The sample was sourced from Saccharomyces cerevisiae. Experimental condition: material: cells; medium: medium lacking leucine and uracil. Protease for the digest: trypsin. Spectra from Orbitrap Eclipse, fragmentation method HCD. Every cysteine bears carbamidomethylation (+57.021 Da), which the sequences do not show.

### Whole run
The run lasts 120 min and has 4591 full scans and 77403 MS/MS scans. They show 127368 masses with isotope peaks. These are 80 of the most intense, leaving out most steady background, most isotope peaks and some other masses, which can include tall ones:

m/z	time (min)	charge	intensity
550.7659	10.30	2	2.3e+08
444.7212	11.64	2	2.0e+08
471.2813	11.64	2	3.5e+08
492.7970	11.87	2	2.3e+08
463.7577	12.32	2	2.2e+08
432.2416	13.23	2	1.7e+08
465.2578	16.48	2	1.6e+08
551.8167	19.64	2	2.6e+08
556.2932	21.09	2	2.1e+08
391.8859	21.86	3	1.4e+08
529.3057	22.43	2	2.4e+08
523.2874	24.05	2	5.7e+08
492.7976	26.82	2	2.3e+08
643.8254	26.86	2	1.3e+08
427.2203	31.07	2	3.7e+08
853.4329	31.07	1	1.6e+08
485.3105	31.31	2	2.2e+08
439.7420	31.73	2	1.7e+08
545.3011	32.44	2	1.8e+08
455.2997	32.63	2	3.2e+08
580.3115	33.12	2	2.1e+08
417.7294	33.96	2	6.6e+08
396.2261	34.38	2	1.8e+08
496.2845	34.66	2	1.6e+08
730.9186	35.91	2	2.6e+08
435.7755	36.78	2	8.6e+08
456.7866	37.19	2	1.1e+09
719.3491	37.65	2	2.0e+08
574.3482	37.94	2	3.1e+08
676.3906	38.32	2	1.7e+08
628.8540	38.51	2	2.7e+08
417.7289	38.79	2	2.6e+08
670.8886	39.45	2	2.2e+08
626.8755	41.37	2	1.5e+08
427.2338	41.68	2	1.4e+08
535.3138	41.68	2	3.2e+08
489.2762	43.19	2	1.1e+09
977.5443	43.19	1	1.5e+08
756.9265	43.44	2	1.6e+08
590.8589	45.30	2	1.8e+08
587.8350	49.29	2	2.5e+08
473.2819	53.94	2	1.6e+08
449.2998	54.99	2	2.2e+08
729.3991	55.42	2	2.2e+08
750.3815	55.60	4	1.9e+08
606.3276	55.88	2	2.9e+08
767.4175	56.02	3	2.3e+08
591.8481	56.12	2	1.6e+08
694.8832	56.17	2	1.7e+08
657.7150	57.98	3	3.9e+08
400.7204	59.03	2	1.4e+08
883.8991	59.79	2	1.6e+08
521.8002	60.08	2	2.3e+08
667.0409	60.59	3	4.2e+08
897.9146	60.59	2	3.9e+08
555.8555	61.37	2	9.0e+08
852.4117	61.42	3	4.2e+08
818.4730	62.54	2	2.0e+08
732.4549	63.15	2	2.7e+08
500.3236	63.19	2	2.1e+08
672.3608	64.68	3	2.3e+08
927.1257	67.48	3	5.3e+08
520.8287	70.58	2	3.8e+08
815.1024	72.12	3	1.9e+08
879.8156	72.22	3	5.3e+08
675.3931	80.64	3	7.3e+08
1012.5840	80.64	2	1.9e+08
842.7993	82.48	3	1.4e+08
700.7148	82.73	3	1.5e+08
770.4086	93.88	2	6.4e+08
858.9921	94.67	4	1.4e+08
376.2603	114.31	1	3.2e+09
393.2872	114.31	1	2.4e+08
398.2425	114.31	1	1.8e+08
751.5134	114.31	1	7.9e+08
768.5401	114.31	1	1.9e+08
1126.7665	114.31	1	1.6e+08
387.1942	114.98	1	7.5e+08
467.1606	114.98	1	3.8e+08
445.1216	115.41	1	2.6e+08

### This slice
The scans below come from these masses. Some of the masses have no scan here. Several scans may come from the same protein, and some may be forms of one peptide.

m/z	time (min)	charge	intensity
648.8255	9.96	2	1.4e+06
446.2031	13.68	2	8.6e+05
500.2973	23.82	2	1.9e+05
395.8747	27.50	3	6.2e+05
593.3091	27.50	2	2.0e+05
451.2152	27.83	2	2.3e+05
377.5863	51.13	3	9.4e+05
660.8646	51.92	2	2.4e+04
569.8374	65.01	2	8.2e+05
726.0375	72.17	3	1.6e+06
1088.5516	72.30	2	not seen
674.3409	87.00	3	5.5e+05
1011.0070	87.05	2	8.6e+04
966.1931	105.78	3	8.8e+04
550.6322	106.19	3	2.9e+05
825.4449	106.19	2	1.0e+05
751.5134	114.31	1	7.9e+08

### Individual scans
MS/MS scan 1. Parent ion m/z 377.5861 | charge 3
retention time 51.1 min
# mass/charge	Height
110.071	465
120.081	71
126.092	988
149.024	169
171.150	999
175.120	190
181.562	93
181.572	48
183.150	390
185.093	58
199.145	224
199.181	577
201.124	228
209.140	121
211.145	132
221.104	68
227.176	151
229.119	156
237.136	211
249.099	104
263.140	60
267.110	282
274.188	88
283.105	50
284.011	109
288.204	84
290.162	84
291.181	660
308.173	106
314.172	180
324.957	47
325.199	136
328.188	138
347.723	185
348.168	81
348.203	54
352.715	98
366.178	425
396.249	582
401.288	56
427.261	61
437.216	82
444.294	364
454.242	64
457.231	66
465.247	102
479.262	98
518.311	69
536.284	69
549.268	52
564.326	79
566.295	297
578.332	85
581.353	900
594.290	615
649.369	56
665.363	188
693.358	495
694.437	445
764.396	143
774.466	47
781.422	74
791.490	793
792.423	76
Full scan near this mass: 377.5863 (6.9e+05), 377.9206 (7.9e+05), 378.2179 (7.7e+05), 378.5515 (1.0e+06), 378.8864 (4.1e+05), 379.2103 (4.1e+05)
Proposed peptides:
* ILIPLHK(ac)VR, probability 99%
Fragment ions:
126.092 imm(K(ac)-17)
581.353 y4
791.490 y6
291.181 y4^2
396.249 y6^2
199.181 a2
110.071 imm(H)
694.437 y5
444.294 y3
175.120 y1
347.723 y5^2
227.176 b2
274.188 y2
564.326 y4-17
518.311 internal PLHK(ac)
348.203 internal PLH
774.466 y6-17

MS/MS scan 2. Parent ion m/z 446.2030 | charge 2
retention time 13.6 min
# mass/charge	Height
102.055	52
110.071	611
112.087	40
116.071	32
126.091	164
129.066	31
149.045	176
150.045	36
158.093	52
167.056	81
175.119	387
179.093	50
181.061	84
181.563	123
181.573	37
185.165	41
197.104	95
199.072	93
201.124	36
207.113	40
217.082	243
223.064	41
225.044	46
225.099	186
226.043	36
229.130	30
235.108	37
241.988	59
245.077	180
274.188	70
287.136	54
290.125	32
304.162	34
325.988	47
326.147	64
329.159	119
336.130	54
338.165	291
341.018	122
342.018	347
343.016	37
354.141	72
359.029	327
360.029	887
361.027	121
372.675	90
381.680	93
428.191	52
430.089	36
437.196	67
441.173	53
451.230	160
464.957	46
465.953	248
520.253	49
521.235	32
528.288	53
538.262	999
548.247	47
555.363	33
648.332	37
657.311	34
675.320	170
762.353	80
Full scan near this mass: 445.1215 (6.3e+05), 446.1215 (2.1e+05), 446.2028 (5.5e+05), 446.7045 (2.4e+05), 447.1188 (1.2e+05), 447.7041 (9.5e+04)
Proposed peptides:
* (ac)-SSHSFER, probability 90%
Fragment ions:
538.262 y4
110.071 imm(H)
175.119 y1
338.165 y5^2
217.082 b2
225.099 internal SH
675.320 y5
451.230 y3
329.159 y5-18^2
197.104 internal SH-28
199.072 b2-18
381.680 y6^2
372.675 y6-18^2
762.353 y6
354.141 b3
437.196 precursor-18^2
326.147 a3
287.136 y2-17
336.130 b3-18
441.173 b4
158.093 y1-17
102.055 a1
520.253 y4-18
207.113 internal SF-28
112.087 imm(R-17)
235.108 internal SF
657.311 y5-18
304.162 y2
521.235 y4-17

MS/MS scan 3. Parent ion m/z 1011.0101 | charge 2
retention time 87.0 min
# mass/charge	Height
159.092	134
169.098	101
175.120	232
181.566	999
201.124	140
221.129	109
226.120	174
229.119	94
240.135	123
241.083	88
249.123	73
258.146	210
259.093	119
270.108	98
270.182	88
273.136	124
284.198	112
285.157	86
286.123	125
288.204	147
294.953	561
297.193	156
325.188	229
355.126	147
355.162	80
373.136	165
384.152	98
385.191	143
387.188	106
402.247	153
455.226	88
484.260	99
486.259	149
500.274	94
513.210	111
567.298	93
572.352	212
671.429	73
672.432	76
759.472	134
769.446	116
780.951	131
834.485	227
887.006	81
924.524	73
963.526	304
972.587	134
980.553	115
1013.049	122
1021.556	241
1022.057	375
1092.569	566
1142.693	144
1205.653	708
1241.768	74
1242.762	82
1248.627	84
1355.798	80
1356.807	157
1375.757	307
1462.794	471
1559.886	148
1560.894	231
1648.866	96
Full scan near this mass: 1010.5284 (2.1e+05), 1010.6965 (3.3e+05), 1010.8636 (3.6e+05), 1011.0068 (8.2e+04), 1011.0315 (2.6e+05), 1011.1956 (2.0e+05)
Proposed peptides:
* EENWSK(ac)LEEYVK(ac)NLR, probability 90%
Fragment ions:
1205.653 y9
1092.569 y8
1462.794 y11
1375.757 y10
963.526 y7
175.120 y1
834.485 y6
572.352 y4
373.136 b3
402.247 y3
288.204 y2
355.126 b3-18
159.092 imm(W)
259.093 b2
1648.866 y12
500.274 internal SK(ac)LE
241.083 b2-18

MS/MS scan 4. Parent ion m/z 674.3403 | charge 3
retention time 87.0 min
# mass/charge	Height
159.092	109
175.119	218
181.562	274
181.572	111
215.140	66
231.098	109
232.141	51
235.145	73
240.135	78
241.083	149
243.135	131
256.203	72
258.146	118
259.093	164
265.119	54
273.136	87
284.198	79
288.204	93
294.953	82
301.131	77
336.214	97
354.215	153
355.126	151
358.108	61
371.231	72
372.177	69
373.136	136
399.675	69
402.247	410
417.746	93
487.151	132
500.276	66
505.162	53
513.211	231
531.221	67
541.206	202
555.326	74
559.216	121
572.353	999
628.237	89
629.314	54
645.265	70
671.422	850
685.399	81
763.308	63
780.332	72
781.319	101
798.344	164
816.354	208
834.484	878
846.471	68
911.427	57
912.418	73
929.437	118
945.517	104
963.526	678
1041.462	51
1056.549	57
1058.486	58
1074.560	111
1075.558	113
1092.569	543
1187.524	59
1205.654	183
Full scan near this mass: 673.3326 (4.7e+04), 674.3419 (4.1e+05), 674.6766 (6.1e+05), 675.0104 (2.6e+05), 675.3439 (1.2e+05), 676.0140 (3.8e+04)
The same neutral mass as scan 3, in a different charge state and at about the same time. Shared peaks include that scan's y1, y2, y3, y4, y6, y7, y8 and y9.
Proposed peptides:
* EENWSK(ac)LEEYVK(ac)NLR, probability 90%
Fragment ions:
572.353 y4
834.484 y6
671.422 y5
963.526 y7
1092.569 y8
402.247 y3
175.119 y1
816.354 b6
541.206 b4-18
1205.654 y9
798.344 b6-18
259.093 b2
355.126 b3-18
241.083 b2-18
373.136 b3
243.135 internal LE
559.216 b4
258.146 internal SK(ac)
929.437 b7
1075.558 y8-18 isotope
1074.560 y8-18
231.098 a2
159.092 imm(W)
945.517 y7-18
336.214 y5^2
417.746 y6^2
288.204 y2
628.237 b5-18
273.136 internal NW-28
284.198 internal K(ac)L
240.135 internal SK(ac)-18
301.131 internal NW
555.326 y4-17
912.418 b7-17
256.203 internal K(ac)L-28
371.231 internal SK(ac)L
372.177 internal LEE
399.675 b6-18^2
531.221 a4
215.140 internal LE-28
500.276 internal SK(ac)LE
1187.524 b9
1058.486 b8
911.427 b7-18
1041.462 b8-17

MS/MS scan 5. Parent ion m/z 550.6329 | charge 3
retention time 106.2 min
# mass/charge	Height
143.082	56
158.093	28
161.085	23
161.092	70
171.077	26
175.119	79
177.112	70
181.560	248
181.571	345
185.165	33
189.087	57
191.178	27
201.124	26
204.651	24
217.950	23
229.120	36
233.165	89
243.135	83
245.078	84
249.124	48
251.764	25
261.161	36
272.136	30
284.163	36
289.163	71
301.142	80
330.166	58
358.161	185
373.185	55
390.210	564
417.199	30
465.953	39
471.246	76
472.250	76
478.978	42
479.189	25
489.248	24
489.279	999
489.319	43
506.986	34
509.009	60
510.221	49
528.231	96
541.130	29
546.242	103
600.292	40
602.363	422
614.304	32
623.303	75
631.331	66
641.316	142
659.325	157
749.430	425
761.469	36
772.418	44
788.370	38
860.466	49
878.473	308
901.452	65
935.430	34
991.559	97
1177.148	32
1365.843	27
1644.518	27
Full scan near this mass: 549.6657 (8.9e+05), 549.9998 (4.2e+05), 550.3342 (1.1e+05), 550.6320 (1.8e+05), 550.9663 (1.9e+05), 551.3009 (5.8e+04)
Proposed peptides:
* STLDELIEFLVTNR, probability 99%
Fragment ions:
489.279 y4
390.210 y3
749.430 y6
602.363 y5
878.473 y7
358.161 internal LDE
659.325 b6
641.316 b6-18
546.242 b5
991.559 y8
528.231 b5-18
233.165 internal FL-28
245.078 internal DE
243.135 internal EL
175.119 y1
472.250 y4-17
471.246 internal LDEL
289.163 y2
161.092 a2
631.331 a6
901.452 b8
330.166 internal TLD
189.087 b2
373.185 y3-17
860.466 y7-18
284.163 b3-18
261.161 internal FL
229.120 internal LD
417.199 b4
272.136 y2-17
158.093 y1-17
171.077 b2-18
201.124 internal VT

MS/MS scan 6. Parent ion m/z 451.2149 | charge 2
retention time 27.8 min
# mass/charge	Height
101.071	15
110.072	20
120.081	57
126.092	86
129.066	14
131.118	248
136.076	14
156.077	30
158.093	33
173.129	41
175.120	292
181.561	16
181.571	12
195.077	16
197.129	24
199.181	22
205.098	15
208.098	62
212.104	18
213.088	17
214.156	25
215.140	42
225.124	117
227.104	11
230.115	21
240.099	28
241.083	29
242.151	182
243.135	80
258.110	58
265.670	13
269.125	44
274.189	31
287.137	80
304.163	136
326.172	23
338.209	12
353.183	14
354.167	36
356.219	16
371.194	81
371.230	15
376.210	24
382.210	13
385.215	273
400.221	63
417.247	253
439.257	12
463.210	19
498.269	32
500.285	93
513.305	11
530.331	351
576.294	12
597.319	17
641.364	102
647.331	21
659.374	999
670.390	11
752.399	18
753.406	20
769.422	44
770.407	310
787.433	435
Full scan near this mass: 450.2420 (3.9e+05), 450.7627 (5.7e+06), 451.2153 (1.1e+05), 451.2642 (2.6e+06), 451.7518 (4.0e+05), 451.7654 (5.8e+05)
Proposed peptides: unknown

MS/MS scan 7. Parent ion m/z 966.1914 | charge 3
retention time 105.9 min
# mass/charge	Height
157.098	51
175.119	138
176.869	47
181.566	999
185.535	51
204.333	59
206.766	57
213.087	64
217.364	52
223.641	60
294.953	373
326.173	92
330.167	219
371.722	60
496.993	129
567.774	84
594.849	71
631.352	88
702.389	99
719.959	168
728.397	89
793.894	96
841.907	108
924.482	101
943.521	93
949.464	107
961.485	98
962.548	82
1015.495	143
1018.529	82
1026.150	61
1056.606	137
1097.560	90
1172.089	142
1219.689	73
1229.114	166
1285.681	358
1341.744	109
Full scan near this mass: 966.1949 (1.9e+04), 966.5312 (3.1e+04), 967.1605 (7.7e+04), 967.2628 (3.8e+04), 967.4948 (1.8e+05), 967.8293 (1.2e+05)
Proposed peptides: unknown

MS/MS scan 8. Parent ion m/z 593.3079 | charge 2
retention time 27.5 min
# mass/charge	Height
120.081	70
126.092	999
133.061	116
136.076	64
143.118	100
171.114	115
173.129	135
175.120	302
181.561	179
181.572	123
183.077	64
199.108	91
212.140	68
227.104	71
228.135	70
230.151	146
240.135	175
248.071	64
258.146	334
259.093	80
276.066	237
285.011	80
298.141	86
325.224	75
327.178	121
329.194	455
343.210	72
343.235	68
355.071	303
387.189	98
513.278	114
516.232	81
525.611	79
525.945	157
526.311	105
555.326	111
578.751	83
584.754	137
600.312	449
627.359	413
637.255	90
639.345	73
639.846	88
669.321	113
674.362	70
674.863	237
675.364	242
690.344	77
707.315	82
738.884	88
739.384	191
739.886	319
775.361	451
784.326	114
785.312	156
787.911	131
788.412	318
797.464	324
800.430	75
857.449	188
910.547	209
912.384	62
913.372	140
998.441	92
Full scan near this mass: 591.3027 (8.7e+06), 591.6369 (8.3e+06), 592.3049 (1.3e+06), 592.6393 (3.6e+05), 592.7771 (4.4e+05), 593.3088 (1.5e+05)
Proposed peptides:
* DCLK(ac)TTLHR, probability 99%
Fragment ions:
126.092 imm(K(ac)-17)
627.359 y5
797.464 y6
175.120 y1
276.066 b2
910.547 y7
526.311 y4
143.118 imm(K(ac))
248.071 a2

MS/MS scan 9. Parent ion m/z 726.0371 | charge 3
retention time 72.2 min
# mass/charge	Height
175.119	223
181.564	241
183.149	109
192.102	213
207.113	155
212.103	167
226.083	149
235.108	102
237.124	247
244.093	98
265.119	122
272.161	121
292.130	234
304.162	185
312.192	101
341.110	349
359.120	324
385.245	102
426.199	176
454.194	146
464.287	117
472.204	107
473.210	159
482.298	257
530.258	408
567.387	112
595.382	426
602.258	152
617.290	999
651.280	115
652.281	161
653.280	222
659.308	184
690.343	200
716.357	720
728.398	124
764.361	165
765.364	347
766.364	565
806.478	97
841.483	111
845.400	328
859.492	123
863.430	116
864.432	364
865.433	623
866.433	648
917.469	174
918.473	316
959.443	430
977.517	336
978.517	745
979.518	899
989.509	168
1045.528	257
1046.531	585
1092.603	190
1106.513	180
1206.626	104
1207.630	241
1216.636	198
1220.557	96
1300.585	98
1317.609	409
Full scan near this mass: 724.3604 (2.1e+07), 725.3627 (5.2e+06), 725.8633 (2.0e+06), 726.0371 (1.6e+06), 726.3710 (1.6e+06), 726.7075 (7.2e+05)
Proposed peptides:
* YTPLTK(ac)LPNFNEVSPEER, probability 99%
Fragment ions:
617.290 y5
716.357 y6
959.443 y8
595.382 internal PLTK(ac)L
1317.609 y11
530.258 y4
845.400 y7
482.298 internal PLTK(ac)
237.124 a2
175.119 y1
304.162 y2
659.308 y11^2
1106.513 y9
602.258 internal PNFNE
728.398 b6-18
859.492 b7
265.119 b2
841.483 b7-18
385.245 internal LTK(ac)
312.192 internal TPL
1300.585 y11-17
1220.557 y10

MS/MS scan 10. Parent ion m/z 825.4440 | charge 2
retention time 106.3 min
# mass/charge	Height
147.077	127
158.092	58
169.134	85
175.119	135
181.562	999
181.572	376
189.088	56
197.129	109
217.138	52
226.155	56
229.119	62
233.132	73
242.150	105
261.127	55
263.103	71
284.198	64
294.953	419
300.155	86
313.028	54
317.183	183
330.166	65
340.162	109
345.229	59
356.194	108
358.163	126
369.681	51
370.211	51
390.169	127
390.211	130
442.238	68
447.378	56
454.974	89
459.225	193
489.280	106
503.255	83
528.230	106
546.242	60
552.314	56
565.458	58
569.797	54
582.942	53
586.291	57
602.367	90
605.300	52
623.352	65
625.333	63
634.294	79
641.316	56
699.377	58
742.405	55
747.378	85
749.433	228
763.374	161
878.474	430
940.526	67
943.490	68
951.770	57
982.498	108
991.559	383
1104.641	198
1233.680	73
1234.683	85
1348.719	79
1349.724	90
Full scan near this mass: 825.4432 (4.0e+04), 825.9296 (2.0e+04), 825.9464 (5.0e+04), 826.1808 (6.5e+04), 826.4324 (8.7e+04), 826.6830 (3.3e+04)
Same neutral mass as scan 5, at another charge and at about the same time. Recurring here: scan 5's b5, y1, y3, y4, y5, y6, y7 and y8.
Proposed peptides:
* STLDELIEFLVTNR, probability 99%
Fragment ions:
878.474 y7
991.559 y8
749.433 y6
1104.641 y9
175.119 y1
390.211 y3
358.163 internal LDE
489.280 y4
528.230 b5-18
602.367 y5
1349.724 y11 isotope
1234.683 y10 isotope
1348.719 y11
1233.680 y10
330.166 internal TLD
546.242 b5
158.092 y1-17
189.088 b2
641.316 b6-18

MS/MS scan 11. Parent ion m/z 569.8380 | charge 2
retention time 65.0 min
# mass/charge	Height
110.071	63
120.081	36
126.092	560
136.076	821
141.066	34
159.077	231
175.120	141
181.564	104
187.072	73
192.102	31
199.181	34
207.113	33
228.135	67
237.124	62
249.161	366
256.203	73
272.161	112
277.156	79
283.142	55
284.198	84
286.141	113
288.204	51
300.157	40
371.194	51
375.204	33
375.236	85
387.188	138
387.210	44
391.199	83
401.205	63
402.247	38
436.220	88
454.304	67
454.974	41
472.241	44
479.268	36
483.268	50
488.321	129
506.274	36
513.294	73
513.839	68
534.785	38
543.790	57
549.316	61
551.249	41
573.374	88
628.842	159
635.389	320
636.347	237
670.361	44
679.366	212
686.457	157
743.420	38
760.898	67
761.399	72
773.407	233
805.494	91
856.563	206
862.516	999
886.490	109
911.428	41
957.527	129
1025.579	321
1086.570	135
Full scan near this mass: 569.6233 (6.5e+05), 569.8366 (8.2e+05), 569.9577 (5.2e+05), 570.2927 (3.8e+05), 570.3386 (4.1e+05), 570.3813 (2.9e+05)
Proposed peptides:
* IYGK(ac)FLSLR, probability 99%
Fragment ions:
862.516 y7
136.076 imm(Y)
126.092 imm(K(ac)-17)
249.161 a2
1025.579 y8
635.389 y5
175.120 y1
488.321 y4
805.494 y6
375.236 y3
391.199 internal YGK(ac)
277.156 b2
513.294 y8^2
228.135 internal GK(ac)
288.204 y2
120.081 imm(F)
375.204 internal GK(ac)F

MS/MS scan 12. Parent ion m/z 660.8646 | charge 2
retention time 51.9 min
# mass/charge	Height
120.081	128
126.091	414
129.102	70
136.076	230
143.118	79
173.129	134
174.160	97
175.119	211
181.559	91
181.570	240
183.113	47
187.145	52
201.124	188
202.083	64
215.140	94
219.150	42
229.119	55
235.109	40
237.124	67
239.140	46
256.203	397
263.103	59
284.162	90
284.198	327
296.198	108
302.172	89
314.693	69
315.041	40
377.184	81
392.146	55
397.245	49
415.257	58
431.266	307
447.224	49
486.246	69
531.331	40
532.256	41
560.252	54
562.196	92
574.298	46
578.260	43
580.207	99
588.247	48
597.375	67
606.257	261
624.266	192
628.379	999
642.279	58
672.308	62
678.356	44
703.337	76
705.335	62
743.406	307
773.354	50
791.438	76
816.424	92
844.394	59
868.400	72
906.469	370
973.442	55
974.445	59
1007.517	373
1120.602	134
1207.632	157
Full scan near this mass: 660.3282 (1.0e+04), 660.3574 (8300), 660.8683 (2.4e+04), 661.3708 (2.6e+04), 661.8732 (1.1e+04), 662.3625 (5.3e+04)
Proposed peptides:
* ISLTYDPVSK(ac)R, probability 99%
Fragment ions:
628.379 y5
126.091 imm(K(ac)-17)
1007.517 y8
906.469 y7
743.406 y6
136.076 imm(Y)
175.119 y1
201.124 b2
1207.632 y10
173.129 a2
1120.602 y9
296.198 b3-18
215.140 internal LT
284.162 internal PVS
302.172 internal SLT
143.118 imm(K(ac))
314.693 y5^2
415.257 b4
187.145 internal LT-28
397.245 b4-18
183.113 b2-18
531.331 y4

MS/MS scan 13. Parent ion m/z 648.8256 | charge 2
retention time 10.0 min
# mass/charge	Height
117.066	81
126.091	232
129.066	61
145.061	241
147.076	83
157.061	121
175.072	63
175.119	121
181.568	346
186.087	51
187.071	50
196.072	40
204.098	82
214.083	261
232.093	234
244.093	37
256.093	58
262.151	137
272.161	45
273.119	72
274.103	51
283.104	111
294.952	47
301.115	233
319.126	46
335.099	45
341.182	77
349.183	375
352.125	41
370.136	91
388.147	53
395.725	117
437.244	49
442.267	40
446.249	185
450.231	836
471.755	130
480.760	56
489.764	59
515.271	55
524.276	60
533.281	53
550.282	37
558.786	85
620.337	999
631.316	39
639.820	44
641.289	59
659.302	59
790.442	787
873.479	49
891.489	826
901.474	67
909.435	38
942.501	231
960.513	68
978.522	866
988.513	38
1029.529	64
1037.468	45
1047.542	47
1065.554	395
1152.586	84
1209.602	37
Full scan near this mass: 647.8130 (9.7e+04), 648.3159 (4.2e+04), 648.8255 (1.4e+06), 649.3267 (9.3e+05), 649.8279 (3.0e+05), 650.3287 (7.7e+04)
Proposed peptides:
* SGSSSTK(ac)K(ac)TSSR, probability 90%
Fragment ions:
620.337 y5
978.522 y8
450.231 y4
891.489 y7
790.442 y6
1065.554 y9
349.183 y3
214.083 b3-18
145.061 b2
232.093 b3
301.115 b4-18
126.091 imm(K(ac)-17)
446.249 y7^2
262.151 y2
175.119 y1
157.061 internal SS-18
395.725 y6^2
1152.586 y10
147.076 internal SS-28
204.098 a3
117.066 a2
960.513 y8-18
175.072 internal SS
524.276 y9-18^2
659.302 b7-18
489.764 y8^2
480.760 y8-18^2
533.281 y9^2
388.147 b5-18
873.479 y7-18
437.244 y7-18^2
1047.542 y9-18
319.126 b4
272.161 internal TK(ac)
639.820 precursor-18^2
442.267 internal TK(ac)K(ac)
1209.602 y11

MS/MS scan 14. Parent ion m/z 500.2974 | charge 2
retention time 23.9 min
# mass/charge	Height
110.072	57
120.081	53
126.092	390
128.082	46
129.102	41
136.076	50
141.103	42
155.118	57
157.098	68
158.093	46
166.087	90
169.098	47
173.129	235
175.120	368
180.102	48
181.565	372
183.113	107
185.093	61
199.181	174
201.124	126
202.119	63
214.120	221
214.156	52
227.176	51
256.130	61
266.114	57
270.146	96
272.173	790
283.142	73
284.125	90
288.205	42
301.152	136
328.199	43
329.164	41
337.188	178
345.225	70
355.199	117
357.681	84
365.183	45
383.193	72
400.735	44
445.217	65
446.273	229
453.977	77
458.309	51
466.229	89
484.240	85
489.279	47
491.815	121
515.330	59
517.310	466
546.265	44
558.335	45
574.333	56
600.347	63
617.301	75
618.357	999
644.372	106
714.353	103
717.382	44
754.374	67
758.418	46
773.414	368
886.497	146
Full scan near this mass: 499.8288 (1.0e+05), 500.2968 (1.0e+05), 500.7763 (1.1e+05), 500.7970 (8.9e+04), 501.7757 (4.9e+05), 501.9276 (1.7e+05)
Proposed peptides:
* LIEEGK(ac)IR, probability 99%
Fragment ions:
126.092 imm(K(ac)-17)
175.120 y1
773.414 y6
199.181 a2
886.497 y7
644.372 y5
515.330 y4
458.309 y3
227.176 b2
158.093 y1-17
288.205 y2

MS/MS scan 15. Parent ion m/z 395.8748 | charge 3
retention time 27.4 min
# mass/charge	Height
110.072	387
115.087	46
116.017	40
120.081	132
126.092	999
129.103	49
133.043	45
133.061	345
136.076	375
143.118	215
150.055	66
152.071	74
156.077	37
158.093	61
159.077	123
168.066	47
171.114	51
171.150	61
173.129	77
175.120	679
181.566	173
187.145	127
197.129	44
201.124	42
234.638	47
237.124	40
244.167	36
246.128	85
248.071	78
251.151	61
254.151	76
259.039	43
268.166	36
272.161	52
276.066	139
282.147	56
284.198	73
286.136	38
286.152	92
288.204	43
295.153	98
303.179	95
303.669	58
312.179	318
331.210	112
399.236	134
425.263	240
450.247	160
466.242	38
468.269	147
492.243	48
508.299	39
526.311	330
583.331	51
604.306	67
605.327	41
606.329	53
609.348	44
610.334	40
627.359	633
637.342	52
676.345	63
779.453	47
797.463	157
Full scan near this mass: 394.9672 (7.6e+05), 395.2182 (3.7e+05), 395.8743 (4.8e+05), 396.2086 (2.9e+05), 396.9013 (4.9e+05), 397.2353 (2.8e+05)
The same neutral mass as scan 8, at another charge and at about the same time. The peaks in common include scan 8's b2, y1, y4, y5 and y6.
Proposed peptides:
* DCLK(ac)TTLHR, probability 99%
Fragment ions:
126.092 imm(K(ac)-17)
175.120 y1
627.359 y5
110.072 imm(H)
526.311 y4
312.179 y2
425.263 y3
143.118 imm(K(ac))
797.463 y6
276.066 b2
399.236 y6^2
295.153 y2-17
248.071 a2
254.151 internal K(ac)T-18
284.198 internal LK(ac)
251.151 internal LH
158.093 y1-17
272.161 internal K(ac)T
779.453 y6-18
133.043 imm(C(cam))
609.348 y5-18
610.334 y5-17
508.299 y4-18
244.167 internal K(ac)T-28

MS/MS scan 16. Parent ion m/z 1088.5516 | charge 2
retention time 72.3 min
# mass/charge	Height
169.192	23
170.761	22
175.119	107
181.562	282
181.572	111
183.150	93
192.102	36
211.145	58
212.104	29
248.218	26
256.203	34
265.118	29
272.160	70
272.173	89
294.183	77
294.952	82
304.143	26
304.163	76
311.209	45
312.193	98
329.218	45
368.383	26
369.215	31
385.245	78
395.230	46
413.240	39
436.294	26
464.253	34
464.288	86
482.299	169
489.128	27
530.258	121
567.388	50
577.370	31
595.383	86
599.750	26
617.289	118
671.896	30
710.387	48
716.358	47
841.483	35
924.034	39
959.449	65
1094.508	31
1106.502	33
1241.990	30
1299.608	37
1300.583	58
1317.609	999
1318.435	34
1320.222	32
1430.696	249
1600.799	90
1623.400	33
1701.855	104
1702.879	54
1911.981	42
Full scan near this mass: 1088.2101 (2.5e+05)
The same neutral mass as scan 9, in a different charge state and at about the same time. Recurring here: scan 9's y1, y2, y4, y5, y6, y8, y9 and y11.
Proposed peptides:
* YTPLTK(ac)LPNFNEVSPEER, probability 99%
Fragment ions:
1317.609 y11
1430.696 y12
482.299 internal PLTK(ac)
530.258 y4
617.289 y5
175.119 y1
1701.855 y14
312.193 internal TPL
183.150 internal PL-28
1600.799 y13
595.383 internal PLTK(ac)L
385.245 internal LTK(ac)
294.183 internal TPL-18
304.163 y2
272.160 internal TK(ac)
959.449 y8
1300.583 y11-17
211.145 internal PL
716.358 y6
1911.981 y16
413.240 internal TPLT
1299.608 y11-18
841.483 b7-18
1106.502 y9
265.118 b2
212.104 internal PN

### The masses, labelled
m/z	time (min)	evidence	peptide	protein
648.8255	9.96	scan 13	SGSSSTK(ac)K(ac)TSSR	RTS1
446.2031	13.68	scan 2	(ac)-SSHSFER	RTS1
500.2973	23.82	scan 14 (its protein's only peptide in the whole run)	LIEEGK(ac)IR	LIH1 (rests on one peptide)
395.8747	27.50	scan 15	DCLK(ac)TTLHR	RTS1
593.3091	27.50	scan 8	DCLK(ac)TTLHR	RTS1
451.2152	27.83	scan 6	unassigned	-
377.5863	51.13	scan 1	ILIPLHK(ac)VR	RTS1
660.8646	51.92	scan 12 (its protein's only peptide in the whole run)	ISLTYDPVSK(ac)R	SAK1 (rests on one peptide)
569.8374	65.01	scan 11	IYGK(ac)FLSLR	RTS1
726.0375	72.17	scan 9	YTPLTK(ac)LPNFNEVSPEER	RTS1
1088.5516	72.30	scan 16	YTPLTK(ac)LPNFNEVSPEER	RTS1
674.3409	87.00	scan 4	EENWSK(ac)LEEYVK(ac)NLR	RTS1
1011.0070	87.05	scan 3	EENWSK(ac)LEEYVK(ac)NLR	RTS1
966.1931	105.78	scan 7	unassigned	-
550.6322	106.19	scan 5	STLDELIEFLVTNR	RTS1
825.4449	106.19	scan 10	STLDELIEFLVTNR	RTS1
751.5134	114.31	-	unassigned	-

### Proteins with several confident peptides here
- Scans 1, 2, 3, 4, 5, 8, 9, 10, 11, 13, 15 and 16: 8 peptides of Serine/threonine-protein phosphatase 2A 56 kDa regulatory subunit delta isoform (RTS1, P38903). These scans cover residues 112-123, 233-239, 271-288, 320-333, 429-446, 499-507 and 702-716 of its 757 residues.